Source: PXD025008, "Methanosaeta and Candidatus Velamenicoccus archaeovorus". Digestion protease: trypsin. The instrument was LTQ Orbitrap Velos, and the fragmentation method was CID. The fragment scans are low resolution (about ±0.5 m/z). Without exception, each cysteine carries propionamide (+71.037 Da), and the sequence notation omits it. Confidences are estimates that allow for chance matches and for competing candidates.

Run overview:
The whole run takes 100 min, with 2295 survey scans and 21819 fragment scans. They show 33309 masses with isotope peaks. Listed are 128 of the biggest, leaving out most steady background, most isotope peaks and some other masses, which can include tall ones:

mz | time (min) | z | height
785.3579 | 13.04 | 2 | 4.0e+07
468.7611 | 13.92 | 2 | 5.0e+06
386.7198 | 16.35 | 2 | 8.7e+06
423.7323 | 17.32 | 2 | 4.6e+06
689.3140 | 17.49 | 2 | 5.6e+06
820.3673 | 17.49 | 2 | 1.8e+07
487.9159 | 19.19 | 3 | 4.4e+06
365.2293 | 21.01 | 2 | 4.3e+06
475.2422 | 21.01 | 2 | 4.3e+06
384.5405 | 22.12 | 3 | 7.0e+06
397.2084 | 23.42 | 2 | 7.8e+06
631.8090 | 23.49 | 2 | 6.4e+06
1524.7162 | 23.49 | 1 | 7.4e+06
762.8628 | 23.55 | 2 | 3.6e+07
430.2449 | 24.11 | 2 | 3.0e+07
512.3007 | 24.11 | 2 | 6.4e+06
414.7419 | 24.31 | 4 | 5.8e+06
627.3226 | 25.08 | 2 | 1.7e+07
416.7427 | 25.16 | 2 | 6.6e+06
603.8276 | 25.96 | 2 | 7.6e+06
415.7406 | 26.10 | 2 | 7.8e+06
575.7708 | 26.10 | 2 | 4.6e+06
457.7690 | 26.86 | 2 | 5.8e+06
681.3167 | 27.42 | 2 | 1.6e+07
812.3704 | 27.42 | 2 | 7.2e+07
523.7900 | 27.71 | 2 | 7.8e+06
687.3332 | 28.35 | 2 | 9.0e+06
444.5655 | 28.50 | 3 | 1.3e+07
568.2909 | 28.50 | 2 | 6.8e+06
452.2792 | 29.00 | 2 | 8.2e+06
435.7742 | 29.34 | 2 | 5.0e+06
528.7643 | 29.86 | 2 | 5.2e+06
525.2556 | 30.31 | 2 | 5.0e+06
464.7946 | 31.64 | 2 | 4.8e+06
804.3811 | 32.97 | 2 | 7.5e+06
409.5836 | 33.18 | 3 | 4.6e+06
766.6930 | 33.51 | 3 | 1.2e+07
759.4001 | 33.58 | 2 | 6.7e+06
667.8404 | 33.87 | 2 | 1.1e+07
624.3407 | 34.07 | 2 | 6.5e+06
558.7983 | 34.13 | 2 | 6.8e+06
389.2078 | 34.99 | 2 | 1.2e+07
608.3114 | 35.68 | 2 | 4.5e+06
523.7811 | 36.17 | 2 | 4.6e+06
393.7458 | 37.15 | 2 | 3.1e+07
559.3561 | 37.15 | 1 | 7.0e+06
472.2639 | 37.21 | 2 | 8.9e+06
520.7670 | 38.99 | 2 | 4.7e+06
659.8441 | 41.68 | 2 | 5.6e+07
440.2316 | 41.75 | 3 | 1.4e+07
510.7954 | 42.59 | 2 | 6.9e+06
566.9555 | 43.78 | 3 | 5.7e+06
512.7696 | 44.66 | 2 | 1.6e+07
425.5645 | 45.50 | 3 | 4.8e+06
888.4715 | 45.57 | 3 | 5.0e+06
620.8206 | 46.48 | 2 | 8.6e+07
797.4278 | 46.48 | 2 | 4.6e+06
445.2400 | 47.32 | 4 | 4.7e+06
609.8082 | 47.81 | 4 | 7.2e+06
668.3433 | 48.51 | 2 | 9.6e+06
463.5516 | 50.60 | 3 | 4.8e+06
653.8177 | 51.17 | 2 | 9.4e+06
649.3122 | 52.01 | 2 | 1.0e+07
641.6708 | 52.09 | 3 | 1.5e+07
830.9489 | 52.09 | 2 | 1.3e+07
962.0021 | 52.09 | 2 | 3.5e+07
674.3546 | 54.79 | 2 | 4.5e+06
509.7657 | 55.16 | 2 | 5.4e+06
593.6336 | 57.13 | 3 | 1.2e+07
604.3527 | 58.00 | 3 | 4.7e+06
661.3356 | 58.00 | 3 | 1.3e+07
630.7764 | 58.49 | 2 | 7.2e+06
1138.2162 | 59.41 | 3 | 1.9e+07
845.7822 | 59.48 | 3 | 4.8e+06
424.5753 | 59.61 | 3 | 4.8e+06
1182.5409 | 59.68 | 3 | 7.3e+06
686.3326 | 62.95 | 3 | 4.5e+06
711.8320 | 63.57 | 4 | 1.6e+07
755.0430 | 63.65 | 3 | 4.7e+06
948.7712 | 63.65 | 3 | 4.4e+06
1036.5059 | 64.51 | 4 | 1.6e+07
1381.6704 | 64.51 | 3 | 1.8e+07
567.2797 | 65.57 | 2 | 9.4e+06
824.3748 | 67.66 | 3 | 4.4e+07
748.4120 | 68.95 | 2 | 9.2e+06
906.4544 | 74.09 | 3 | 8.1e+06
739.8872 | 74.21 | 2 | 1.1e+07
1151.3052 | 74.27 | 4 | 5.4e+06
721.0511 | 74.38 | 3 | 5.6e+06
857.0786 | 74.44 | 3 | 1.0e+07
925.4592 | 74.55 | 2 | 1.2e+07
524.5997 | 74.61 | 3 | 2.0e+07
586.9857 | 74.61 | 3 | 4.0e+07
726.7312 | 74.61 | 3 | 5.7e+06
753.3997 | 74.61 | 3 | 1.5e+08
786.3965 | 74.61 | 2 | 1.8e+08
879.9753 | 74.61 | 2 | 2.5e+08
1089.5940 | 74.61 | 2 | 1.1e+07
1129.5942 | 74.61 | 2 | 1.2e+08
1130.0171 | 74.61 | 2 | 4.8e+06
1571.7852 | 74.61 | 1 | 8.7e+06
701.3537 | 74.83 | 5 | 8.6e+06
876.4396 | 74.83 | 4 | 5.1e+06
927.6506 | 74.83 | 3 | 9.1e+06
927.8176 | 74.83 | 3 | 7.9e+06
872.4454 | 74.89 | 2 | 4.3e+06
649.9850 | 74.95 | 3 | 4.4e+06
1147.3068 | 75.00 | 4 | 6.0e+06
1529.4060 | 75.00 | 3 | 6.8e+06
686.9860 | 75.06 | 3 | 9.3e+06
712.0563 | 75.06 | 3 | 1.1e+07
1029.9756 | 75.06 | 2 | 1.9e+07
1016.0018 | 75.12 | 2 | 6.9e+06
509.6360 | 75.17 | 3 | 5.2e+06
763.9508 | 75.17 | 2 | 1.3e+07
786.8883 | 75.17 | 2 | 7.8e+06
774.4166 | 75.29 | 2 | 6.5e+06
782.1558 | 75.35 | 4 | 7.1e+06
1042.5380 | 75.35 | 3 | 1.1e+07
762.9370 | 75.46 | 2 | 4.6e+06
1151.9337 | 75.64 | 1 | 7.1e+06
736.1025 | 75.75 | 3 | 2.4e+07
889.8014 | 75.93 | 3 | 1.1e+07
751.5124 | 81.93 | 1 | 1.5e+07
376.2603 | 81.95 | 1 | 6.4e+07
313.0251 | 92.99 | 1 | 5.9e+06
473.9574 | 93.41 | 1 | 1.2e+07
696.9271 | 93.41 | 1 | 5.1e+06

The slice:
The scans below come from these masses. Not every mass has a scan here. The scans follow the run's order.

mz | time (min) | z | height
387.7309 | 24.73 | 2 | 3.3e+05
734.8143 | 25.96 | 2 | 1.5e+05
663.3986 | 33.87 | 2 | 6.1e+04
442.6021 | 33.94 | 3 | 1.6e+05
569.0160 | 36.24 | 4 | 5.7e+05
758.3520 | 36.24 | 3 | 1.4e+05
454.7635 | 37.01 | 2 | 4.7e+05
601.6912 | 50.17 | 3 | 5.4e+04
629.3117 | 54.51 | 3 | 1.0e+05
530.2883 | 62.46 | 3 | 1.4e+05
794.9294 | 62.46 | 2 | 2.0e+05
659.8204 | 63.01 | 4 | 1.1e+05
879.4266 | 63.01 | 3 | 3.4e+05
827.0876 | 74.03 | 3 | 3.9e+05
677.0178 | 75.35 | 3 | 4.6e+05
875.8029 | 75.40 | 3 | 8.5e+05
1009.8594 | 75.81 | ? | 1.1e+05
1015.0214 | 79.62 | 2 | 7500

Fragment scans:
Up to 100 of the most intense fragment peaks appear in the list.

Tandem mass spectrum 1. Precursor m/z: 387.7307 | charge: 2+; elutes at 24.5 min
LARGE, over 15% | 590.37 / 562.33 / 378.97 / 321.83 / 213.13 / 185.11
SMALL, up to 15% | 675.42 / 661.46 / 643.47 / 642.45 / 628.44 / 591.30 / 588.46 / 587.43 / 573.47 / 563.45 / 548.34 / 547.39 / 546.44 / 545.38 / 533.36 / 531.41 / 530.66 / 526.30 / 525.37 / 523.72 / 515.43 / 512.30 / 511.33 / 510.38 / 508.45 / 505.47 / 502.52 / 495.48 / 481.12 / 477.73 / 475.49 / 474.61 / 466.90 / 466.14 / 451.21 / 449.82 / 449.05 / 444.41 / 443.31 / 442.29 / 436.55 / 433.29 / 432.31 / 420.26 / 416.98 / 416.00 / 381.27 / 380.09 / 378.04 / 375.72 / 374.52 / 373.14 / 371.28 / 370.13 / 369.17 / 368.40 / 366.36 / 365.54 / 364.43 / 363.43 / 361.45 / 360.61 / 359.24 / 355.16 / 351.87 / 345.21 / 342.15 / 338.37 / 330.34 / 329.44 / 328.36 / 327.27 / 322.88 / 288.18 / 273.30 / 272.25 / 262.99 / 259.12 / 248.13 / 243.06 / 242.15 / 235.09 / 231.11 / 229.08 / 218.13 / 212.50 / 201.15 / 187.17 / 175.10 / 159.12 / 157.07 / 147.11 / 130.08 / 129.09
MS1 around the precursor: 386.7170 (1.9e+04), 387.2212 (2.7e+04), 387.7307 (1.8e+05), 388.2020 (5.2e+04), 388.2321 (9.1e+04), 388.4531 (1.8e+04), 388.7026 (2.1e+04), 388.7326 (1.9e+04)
Assigned peaks: y2 218.13, y4 420.26, y6 590.37, y7 661.46, b2 185.11, b7 628.44, a2 157.07, a4 327.27, precursor-H2O^2 378.97, y6 13C 591.30
Top candidate: LAGIMAAK (95%)

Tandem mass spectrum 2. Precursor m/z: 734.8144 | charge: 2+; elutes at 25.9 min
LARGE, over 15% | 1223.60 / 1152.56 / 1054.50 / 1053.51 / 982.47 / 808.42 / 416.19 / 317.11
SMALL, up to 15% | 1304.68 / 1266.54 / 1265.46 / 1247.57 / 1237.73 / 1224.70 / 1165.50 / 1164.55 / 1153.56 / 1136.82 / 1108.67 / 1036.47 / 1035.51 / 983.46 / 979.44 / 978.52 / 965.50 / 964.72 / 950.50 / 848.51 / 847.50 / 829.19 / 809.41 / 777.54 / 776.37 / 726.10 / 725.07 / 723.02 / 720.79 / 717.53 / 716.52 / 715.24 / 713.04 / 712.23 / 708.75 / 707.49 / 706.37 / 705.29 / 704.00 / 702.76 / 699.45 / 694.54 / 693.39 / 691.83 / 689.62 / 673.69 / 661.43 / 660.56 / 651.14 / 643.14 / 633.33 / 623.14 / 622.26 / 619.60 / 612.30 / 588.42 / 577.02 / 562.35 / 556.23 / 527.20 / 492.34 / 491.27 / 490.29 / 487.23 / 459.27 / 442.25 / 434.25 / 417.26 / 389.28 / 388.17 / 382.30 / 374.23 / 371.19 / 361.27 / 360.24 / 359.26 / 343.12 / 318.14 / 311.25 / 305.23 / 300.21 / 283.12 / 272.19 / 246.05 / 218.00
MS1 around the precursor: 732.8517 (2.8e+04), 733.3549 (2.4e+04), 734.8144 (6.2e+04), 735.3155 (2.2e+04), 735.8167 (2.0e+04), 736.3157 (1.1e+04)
Assigned peaks: y3 305.23, y5 491.27, y6 622.26, y7 693.39, y8 808.42, y9 982.47, y10 1053.51, y11 1152.56, y12 1223.60, y12^2 612.30, b2 246.05, b3 317.11, b4 416.19, b5 487.23, b6 661.43, b7 776.37, b8 847.50, b9 978.52, b11 1164.55, b12 1265.46, b3-NH3 300.21, a4 388.17, a5 459.27, precursor-H2O^2 726.10, y5 13C 492.34, y6 13C 623.14, y7 13C 694.54, b7 13C 777.54, y8 13C 809.41, b8 13C 848.51, b9 13C 979.44, y9 13C 983.46, y10 13C 1054.50, y11 13C 1153.56, b11 13C 1165.50, y12 13C 1224.70, b12 13C 1266.54
Top candidate: CAAVACDAMGETGK (99%)

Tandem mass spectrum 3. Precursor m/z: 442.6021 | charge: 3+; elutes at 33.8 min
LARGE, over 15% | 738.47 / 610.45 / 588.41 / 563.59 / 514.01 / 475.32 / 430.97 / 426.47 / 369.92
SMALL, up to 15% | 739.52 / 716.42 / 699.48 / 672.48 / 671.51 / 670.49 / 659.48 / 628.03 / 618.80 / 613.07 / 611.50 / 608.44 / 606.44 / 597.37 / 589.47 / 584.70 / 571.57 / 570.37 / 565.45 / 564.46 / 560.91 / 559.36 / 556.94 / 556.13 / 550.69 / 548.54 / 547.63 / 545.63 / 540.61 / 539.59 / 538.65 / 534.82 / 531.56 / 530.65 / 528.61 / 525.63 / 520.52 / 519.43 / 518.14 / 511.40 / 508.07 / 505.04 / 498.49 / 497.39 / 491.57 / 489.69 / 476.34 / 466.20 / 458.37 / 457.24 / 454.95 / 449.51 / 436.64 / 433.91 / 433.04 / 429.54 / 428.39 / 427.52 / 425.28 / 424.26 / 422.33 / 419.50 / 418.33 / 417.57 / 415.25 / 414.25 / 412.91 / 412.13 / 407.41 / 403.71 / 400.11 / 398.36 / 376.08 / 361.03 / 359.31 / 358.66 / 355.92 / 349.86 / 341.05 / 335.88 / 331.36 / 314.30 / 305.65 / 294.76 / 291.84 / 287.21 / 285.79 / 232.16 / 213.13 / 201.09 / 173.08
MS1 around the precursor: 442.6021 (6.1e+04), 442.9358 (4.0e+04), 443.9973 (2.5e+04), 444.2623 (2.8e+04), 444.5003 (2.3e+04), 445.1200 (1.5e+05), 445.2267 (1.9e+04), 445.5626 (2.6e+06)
Assigned peaks: y2 232.16, y3 331.36, y4 418.33, y5 475.32, y6 588.41, y6^2 294.76, y7 716.42, b3 287.21, b5 497.39, b6 610.45, b7 738.47, b7^2 369.92, b8^2 426.47, y6-H2O 570.37, y7-H2O^2 349.86, precursor-H2O^3 436.64, y4 13C 419.50, y5 13C 476.34, y6 13C 589.47, b6 13C 611.50, b7 13C 739.52
Top candidate: TGKPLIQIGSVGR (99%)

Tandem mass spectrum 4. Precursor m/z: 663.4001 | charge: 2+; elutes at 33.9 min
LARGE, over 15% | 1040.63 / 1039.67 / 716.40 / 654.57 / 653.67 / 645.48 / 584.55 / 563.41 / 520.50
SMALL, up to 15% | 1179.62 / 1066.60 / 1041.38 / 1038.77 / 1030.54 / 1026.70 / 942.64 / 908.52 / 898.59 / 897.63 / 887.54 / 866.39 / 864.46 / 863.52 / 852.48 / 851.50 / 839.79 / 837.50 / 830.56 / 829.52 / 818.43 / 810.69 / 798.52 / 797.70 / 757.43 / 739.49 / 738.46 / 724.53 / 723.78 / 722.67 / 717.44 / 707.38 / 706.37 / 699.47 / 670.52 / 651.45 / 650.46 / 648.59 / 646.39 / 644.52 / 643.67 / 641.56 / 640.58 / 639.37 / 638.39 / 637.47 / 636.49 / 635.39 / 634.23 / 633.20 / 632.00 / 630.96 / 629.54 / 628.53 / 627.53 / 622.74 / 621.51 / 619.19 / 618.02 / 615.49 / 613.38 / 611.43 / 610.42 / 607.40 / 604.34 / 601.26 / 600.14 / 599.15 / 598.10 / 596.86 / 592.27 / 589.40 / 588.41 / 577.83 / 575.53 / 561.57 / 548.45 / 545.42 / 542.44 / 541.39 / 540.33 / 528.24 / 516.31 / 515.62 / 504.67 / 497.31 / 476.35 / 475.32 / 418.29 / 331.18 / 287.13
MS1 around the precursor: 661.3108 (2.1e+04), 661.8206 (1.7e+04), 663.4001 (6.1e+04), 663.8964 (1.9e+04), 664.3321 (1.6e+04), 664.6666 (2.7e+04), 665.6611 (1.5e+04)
The same neutral mass as scan 3, in a different charge state and at about the same time. The peaks in common include scan 3's b5, b6, b7, y3, y4, y5, y6 and y7.
Assigned peaks: y3 331.18, y4 418.29, y5 475.32, y6 588.41, y7 716.40, y8 829.52, y9 942.64, y10 1039.67, y10^2 520.50, y11^2 584.55, b3 287.13, b5 497.31, b6 610.42, b7 738.46, b8 851.50, b9 908.52, precursor-H2O^2 654.57, y5 13C 476.35, y6 13C 589.40, b6 13C 611.43, y7 13C 717.44, b7 13C 739.49, y8 13C 830.56, b8 13C 852.48, y10 13C 1040.63
Top candidate: TGKPLIQIGSVGR (99%)

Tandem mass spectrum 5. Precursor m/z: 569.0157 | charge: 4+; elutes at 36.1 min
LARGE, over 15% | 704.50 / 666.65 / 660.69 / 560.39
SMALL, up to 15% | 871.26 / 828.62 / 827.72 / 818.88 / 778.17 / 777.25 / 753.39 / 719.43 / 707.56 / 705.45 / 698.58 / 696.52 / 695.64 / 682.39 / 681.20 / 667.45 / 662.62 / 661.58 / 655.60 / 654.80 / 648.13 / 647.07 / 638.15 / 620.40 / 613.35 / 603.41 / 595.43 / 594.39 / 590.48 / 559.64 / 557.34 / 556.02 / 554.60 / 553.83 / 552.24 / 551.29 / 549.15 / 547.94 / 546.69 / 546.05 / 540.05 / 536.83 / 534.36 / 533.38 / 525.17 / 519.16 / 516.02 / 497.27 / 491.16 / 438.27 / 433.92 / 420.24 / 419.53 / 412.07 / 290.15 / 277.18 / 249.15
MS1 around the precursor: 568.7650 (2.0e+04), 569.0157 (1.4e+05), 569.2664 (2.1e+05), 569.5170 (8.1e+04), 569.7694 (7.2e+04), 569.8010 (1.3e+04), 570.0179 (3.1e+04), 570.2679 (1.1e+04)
Assigned peaks: y4 533.38, y5 620.40, y11^2 590.48, y12^2 647.07, y18^3 666.65, b2 277.18, b9^2 547.94, b15^2 827.72, b16^2 871.26, y18-H2O^3 660.69, a2 249.15, y4 13C 534.36
Top candidate: YIGRNDFDLTKGDGTSNEDR (99%)

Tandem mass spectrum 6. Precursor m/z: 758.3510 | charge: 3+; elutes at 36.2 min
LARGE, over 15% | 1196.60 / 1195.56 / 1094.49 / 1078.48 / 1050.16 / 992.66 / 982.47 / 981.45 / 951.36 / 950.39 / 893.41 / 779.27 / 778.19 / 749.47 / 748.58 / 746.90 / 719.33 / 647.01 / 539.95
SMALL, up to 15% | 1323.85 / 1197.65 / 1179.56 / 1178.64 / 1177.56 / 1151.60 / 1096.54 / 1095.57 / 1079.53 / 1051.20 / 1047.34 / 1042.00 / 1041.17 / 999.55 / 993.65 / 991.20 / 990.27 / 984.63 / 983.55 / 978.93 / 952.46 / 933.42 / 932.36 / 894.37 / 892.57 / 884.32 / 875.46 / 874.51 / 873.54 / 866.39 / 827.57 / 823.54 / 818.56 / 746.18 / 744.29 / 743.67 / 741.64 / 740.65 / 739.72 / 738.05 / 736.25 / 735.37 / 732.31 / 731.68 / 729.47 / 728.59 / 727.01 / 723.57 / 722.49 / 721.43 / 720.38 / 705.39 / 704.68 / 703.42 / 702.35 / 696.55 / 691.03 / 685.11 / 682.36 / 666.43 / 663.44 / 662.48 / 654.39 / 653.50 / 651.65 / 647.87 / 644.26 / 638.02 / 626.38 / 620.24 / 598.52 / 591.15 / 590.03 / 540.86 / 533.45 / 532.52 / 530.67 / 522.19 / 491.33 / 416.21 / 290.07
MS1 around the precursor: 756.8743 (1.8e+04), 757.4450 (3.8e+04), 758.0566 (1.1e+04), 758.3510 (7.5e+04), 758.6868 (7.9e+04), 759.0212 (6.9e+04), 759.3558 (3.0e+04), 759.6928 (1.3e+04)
Assigned peaks: y2 290.07, y5 620.24, y8 893.41, y9 950.39, y10 1078.48, y10^2 539.95, y11 1179.56, y12^2 647.01, y16^2 892.57, b6 719.33, b7 866.39, b8 981.45, b9 1094.49, b10 1195.56, b11^2 662.48, b12^2 691.03, b13^2 748.58, b18^2 992.66, b19^2 1050.16, y9-H2O 932.36, y12-H2O^2 638.02, b6-NH3 702.35, b10-H2O 1177.56, y7 or y14^2 778.19, b6 13C 720.38, y8 13C 894.37, y9 13C 951.36, b8 13C 982.47, y10 13C 1079.53, b9 13C 1095.57, b10-H2O 13C 1178.64, b10 13C 1196.60
Top candidate: YIGRNDFDLTKGDGTSNEDR (99%)

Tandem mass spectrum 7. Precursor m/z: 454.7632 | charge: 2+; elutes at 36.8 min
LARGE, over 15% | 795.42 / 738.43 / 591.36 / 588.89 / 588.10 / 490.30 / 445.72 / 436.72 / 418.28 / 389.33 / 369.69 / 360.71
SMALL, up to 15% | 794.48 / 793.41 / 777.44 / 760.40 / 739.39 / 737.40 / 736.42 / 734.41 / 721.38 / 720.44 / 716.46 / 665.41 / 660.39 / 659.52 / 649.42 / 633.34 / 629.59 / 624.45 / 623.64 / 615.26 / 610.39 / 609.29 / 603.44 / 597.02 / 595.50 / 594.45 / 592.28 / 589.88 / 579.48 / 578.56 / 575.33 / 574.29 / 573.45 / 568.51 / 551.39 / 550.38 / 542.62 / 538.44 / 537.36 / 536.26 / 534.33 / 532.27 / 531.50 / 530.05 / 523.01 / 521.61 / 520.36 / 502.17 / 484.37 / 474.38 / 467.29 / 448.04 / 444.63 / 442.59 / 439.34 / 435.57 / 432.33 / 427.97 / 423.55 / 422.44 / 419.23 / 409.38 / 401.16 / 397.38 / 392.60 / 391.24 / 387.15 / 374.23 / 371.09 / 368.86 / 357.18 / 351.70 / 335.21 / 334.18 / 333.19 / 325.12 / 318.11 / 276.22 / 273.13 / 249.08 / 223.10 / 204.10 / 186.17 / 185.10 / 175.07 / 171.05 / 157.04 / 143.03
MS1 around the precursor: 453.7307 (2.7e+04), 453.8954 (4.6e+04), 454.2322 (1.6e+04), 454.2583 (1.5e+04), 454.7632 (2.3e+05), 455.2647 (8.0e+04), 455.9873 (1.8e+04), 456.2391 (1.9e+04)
Assigned peaks: y1 175.07, y2 276.22, y3 389.33, y4 490.30, y5 591.36, y6 738.43, y6^2 369.69, y7 795.42, b2 171.05, b3 318.11, b4 419.23, b5 520.36, b6 633.34, y5-NH3 574.29, y6-H2O 720.44, y6-H2O^2 360.71, b4-H2O 401.16, b6-H2O 615.26, b7-H2O 716.46, a4 391.24, precursor-H2O^2 445.72, y5-NH3 13C 575.33, y5 13C 592.28, y6 13C 739.39
Top candidate: LGFTTITR (99%)

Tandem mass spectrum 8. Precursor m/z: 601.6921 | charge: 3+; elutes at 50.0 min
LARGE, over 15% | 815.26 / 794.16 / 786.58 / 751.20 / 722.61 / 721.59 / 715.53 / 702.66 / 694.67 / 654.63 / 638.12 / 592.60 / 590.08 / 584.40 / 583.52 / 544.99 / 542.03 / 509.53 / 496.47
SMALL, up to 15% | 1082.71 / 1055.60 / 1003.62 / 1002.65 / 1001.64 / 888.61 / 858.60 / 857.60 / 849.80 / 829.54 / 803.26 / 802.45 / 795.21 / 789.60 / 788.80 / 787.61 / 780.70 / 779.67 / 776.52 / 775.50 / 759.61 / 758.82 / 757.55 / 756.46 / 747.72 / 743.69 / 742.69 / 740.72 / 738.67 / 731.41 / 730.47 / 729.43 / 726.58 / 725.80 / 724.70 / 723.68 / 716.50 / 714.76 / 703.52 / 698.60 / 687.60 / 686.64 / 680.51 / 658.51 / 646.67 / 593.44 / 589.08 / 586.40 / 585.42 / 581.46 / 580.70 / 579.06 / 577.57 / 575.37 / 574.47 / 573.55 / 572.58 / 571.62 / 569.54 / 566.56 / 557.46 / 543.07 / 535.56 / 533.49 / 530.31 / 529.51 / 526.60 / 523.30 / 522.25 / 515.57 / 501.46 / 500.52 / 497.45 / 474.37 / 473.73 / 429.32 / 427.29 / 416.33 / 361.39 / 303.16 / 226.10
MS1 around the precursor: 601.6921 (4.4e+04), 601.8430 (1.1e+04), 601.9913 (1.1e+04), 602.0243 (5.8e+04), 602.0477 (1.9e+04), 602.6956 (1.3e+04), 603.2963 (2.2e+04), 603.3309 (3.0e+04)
Assigned peaks: y3 416.33, y4 529.51, y5 658.51, y6 715.53, y7 786.58, y8 857.60, y8^2 429.32, y10 1082.71, y10^2 542.03, y12^2 654.63, b4 496.47, b6 721.59, b9^2 509.53, b10^2 544.99, b11^2 573.55, b12^2 638.12, b13^2 694.67, b14^2 751.20, b15^2 or y15-H2O^2 815.26, b4 13C 497.45, y6 13C 716.50, b6 13C 722.61, y7 13C 787.61, y8 13C 858.60
Top candidate: RLLLPQPQAAGEILQR (99%)

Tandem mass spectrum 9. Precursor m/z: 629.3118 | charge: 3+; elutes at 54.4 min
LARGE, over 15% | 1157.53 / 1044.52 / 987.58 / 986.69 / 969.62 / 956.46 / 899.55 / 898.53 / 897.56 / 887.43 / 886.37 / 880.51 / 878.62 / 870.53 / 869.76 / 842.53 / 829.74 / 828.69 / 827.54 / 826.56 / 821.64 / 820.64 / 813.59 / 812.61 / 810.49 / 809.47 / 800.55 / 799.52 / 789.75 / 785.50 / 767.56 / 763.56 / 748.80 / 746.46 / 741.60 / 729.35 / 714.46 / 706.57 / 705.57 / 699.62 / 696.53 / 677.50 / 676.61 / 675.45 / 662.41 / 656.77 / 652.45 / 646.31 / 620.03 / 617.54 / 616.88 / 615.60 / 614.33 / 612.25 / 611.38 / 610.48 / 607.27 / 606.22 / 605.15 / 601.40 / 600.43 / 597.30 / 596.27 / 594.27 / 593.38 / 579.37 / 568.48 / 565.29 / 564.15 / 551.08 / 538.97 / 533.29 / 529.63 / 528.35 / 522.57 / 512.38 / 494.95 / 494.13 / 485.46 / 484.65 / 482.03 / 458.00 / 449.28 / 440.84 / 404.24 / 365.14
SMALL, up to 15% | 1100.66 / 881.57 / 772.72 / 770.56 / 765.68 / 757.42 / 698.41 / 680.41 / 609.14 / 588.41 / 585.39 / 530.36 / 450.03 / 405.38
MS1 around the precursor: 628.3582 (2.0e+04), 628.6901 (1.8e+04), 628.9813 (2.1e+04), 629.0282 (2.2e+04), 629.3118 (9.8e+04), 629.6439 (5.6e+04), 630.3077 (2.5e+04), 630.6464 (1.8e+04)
Assigned peaks: no assignments
Top candidate: no confident match

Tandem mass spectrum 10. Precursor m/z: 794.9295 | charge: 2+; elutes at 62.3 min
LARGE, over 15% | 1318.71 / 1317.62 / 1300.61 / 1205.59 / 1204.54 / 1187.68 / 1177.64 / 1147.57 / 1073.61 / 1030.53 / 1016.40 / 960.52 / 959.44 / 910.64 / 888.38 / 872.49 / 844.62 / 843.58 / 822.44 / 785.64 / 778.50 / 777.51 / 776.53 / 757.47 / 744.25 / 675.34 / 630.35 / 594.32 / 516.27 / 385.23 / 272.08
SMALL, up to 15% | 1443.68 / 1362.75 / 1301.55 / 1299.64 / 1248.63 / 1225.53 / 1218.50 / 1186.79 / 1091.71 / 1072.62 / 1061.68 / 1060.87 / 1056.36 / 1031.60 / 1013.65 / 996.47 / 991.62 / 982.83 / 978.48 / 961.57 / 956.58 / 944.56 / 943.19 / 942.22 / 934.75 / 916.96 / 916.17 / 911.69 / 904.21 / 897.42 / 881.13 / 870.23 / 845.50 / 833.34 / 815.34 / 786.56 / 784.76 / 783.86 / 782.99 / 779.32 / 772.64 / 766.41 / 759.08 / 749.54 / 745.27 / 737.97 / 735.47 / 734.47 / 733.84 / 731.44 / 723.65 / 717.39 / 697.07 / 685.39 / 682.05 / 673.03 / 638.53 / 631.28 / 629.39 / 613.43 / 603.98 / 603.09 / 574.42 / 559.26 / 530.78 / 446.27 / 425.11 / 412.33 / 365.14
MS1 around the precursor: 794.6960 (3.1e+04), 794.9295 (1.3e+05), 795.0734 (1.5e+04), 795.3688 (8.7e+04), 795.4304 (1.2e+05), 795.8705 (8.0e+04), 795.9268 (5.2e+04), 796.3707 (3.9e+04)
Assigned peaks: y2 272.08, y3 385.23, y4 516.27, y5 629.39, y6 744.25, y7 872.49, y8 959.44, y9 1030.53, y10 1177.64, y11 1248.63, y12 1362.75, y12^2 682.05, b4 412.33, b5 559.26, b6 630.35, b7 717.39, b10 1073.61, b11 1204.54, b12 1317.62, b12-H2O 1299.64, b12-NH3 1300.61, b6 13C 631.28, y6 13C 745.27, y9 13C 1031.60, b11 13C 1205.59, b12-NH3 13C 1301.55, b12 13C 1318.71
Top candidate: LINAFASQDLMLPR (99%)

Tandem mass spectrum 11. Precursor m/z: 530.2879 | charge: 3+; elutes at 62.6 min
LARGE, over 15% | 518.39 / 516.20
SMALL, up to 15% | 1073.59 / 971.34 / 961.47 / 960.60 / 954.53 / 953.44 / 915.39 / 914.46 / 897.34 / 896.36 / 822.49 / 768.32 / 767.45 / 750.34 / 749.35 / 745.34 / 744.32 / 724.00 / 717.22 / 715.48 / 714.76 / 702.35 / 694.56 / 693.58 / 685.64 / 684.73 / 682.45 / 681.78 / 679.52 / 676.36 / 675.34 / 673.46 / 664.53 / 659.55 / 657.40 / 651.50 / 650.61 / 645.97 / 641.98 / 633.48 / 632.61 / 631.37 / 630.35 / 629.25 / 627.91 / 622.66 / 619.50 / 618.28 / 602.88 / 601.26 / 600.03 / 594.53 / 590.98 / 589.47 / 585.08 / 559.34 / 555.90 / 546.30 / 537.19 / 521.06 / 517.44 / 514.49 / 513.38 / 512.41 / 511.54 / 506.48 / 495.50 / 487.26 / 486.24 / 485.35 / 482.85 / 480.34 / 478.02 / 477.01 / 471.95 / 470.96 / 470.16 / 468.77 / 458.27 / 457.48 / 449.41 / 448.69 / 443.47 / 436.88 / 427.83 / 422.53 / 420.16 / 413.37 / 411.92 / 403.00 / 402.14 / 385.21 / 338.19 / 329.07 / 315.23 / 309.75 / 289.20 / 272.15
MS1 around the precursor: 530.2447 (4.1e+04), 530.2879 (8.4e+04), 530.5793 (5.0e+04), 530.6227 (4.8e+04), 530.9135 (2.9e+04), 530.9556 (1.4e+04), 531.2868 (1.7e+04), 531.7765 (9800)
The same neutral mass as scan 10, at another charge and at about the same time. Recurring here: scan 10's b5, b6, b10, y2, y3, y6 and y12^2.
Assigned peaks: y2 272.15, y3 385.21, y6 744.32, y8^2 480.34, y12^2 681.78, b5 559.34, b6 630.35, b9 960.60, b10 1073.59, b11^2 602.88, y4 or y9^2 516.20, b6 13C 631.37, y6 13C 745.34, b9 13C 961.47
Top candidate: LINAFASQDLMLPR (99%)

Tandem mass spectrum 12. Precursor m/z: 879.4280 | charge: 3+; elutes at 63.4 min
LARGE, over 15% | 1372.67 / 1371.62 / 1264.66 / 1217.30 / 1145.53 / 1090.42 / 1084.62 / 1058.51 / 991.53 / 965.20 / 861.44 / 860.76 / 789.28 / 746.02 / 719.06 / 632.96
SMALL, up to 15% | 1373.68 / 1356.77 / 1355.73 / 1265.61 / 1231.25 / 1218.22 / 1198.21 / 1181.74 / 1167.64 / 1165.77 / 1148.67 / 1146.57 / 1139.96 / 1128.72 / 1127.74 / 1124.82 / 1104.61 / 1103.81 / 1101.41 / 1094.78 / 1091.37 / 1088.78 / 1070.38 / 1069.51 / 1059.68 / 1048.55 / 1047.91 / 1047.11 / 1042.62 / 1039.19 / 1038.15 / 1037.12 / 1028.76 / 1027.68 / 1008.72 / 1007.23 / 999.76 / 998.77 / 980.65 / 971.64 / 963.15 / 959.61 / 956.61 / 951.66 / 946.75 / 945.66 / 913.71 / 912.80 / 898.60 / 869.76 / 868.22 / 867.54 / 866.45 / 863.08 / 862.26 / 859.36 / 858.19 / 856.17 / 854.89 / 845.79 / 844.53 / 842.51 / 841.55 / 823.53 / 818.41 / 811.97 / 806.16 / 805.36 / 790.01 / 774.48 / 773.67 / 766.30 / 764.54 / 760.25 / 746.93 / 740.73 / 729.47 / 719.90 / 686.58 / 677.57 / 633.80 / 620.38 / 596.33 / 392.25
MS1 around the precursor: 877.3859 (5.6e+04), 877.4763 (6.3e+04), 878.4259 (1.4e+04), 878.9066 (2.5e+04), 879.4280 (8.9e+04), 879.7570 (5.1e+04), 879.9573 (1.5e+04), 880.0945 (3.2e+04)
Assigned peaks: y6 841.55, y7 956.61, y8 1070.38, y9 1167.64, y10 1264.66, y10^2 632.96, y12^2 746.02, y13^2 789.28, y16^2 991.53, b8 1058.51, b9 1145.53, b11 1371.62, b11^2 686.58, b8 13C 1059.68, b9 13C 1146.57, y10 13C 1265.61, b11 13C 1372.67
Top candidate: FLQQHQYLSPEPPNDFAYWVR at M+1 (98%)

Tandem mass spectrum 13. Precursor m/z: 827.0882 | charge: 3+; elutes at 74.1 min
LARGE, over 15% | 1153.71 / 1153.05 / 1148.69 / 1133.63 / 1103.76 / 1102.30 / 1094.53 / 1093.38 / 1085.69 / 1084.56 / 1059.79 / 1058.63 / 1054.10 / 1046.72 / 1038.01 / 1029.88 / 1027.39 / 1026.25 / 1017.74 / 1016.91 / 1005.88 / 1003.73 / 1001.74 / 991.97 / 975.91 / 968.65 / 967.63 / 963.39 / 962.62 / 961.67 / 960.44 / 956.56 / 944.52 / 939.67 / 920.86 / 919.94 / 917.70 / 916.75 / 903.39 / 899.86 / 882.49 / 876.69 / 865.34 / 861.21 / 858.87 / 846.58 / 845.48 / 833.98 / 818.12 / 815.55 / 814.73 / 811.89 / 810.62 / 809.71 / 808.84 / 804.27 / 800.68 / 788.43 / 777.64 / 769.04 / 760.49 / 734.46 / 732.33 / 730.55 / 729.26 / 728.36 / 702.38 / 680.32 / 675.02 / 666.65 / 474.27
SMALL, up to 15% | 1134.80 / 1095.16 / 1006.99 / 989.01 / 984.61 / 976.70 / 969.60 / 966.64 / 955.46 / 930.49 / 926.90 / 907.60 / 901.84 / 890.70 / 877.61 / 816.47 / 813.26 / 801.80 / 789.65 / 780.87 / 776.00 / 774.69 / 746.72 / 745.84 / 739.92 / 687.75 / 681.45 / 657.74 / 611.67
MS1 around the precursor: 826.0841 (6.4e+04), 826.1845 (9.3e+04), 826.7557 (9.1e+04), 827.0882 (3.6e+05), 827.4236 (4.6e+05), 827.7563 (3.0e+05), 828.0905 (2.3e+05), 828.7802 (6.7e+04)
Assigned peaks: y4 474.27, y7 788.43, y8 845.48, y9 944.52, y11 1058.63, y16^2 760.49, y22^2 1102.30, b8 960.44, b10 1148.69, b14^2 739.92, b16^2 818.12, b19^2 939.67, b20^2 1003.73, b22^2 1103.76, b23^2 1153.05, b22-H2O^2 1094.53, y21^2 or b21-H2O^2 1038.01, y11 13C 1059.79
Top candidate: IYQIDDLVGMTTAGGVGDAQSLVR (99%)

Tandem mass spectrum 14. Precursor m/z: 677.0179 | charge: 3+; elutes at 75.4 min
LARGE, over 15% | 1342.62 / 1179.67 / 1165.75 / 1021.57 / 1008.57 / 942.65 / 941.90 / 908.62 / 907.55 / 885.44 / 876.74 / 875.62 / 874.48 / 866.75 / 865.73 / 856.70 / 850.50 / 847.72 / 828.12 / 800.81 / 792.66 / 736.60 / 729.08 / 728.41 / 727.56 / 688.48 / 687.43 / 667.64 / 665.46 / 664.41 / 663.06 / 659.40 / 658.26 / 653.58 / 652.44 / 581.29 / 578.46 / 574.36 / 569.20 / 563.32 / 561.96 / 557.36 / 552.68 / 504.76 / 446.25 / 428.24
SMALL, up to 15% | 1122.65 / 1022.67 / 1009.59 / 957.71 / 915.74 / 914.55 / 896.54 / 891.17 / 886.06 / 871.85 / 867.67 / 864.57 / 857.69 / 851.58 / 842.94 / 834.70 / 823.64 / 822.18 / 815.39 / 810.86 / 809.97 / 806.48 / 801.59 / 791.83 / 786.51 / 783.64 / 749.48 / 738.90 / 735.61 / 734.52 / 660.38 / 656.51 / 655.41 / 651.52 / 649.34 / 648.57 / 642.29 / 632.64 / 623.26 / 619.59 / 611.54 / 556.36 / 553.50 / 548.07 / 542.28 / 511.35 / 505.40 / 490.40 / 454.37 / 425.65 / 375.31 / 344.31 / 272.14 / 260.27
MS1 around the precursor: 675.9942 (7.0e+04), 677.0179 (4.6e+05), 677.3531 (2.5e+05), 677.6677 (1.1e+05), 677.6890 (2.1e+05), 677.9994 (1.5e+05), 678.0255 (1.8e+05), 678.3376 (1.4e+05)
Assigned peaks: y2 260.27, y3 375.31, y4 446.25, y5 574.36, y6 687.43, y7 850.50, y8 907.55, y8^2 454.37, y9 1008.57, y9^2 504.76, y10^2 578.46, y15^2 865.73, b3 428.24, b7 874.48, b8 1021.57, b8^2 511.35, b9 1122.65, b9^2 561.96, b10 1179.67, b11 1342.62, b14^2 828.12, b15^2 885.44, b16^2 941.90, y5-H2O 556.36, b4 or y5-NH3 557.36, b13^2 or y14-H2O^2 792.66, y6 13C 688.48, y7 13C 851.58, b7 13C 875.62, y8 13C 908.62, y9 13C 1009.59, b8 13C 1022.67
Top candidate: WLQEIGFFTGYIQADLK (99%)

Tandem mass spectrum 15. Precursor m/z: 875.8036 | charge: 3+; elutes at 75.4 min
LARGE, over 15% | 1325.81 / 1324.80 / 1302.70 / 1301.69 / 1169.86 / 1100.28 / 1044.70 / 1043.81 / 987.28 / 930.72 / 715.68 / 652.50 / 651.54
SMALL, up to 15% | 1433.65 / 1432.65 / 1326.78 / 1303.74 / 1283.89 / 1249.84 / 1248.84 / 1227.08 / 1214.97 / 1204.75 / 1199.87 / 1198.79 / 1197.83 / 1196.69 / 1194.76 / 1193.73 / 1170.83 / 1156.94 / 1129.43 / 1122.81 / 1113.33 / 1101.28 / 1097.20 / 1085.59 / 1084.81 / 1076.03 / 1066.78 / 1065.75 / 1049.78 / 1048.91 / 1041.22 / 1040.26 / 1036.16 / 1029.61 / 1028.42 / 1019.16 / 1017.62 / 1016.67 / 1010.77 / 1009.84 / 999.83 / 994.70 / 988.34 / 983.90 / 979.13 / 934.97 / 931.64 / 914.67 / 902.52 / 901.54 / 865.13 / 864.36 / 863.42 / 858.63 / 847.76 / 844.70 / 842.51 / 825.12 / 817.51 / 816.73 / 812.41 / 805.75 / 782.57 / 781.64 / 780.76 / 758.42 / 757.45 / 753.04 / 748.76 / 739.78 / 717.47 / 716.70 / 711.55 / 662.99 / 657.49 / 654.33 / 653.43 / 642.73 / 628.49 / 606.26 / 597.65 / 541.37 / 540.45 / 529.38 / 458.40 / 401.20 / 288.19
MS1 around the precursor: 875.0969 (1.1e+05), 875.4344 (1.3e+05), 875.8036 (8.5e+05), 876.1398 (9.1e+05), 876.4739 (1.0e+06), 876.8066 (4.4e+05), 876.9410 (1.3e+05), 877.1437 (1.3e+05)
Assigned peaks: y2 288.19, y4 458.40, y5 529.38, y6 628.49, y7 757.45, y9 901.54, y10 1016.67, y12 1204.75, y13 1301.69, y13^2 651.54, y14 1432.65, y20^2 1036.16, y23^2 1198.79, b10 1122.81, b11 1193.73, b11^2 597.65, b12 1324.80, b12^2 662.99, b13^2 711.55, b16^2 863.42, b18^2 934.97, b21^2 1084.81, b23^2 1169.86, y9 13C 902.52, y10 13C 1017.62, b11 13C 1194.76, y13 13C 1302.70, b12 13C 1325.81, y14 13C 1433.65
Top candidate: KTPDLIILDIAMPGMDGSEVAGILR (99%)

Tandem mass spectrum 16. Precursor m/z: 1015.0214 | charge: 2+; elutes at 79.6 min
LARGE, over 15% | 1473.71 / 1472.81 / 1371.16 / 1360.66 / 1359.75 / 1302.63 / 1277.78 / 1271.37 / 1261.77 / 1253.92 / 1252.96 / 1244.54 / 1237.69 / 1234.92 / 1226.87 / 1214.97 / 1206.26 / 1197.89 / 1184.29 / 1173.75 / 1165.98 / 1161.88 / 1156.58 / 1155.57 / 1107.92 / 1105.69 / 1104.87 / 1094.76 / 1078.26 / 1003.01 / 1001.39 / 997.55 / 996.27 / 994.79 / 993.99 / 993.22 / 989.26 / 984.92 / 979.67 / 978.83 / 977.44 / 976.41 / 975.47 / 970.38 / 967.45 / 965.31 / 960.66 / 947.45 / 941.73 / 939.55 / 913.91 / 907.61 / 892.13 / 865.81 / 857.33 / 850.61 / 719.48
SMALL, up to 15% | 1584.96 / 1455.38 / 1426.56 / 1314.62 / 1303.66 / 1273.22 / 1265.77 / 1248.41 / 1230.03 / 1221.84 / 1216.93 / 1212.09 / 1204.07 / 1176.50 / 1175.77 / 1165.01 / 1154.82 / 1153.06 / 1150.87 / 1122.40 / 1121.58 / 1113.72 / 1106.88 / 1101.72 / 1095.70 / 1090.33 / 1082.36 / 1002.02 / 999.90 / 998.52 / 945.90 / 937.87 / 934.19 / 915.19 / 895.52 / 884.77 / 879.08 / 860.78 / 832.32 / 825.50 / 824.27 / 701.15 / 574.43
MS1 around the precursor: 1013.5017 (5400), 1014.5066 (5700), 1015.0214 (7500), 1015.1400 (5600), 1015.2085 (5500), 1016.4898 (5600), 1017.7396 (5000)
The same neutral mass as scan 14, at another charge, but 4 min later. The peaks in common include that scan's y5, y7 and y8.
Assigned peaks: y5 574.43, y7 850.61, y8 907.61, y10 1155.57, y11 1302.63, y12 1359.75, y13 1472.81, b7-NH3 857.33, y10 13C 1156.58, y11 13C 1303.66, y12 13C 1360.66, y13 13C 1473.71
Top candidate: WLQEIGFFTGYIQADLK (95%)

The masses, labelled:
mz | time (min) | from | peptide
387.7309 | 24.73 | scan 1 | LAGIMAAK
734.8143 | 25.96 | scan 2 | CAAVACDAMGETGK
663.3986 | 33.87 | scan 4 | TGKPLIQIGSVGR
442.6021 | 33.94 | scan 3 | TGKPLIQIGSVGR
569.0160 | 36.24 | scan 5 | YIGRNDFDLTKGDGTSNEDR
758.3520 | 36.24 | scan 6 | YIGRNDFDLTKGDGTSNEDR
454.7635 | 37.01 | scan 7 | LGFTTITR
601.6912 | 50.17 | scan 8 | RLLLPQPQAAGEILQR
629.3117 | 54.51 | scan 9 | unlabelled
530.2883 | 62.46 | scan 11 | LINAFASQDLMLPR
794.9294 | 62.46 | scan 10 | LINAFASQDLMLPR
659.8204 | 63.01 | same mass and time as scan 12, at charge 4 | FLQQHQYLSPEPPNDFAYWVR at M+1
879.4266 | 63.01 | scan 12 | FLQQHQYLSPEPPNDFAYWVR at M+1
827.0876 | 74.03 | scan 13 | IYQIDDLVGMTTAGGVGDAQSLVR
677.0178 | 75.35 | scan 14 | WLQEIGFFTGYIQADLK
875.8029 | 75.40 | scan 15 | KTPDLIILDIAMPGMDGSEVAGILR
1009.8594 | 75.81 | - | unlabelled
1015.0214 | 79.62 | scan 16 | WLQEIGFFTGYIQADLK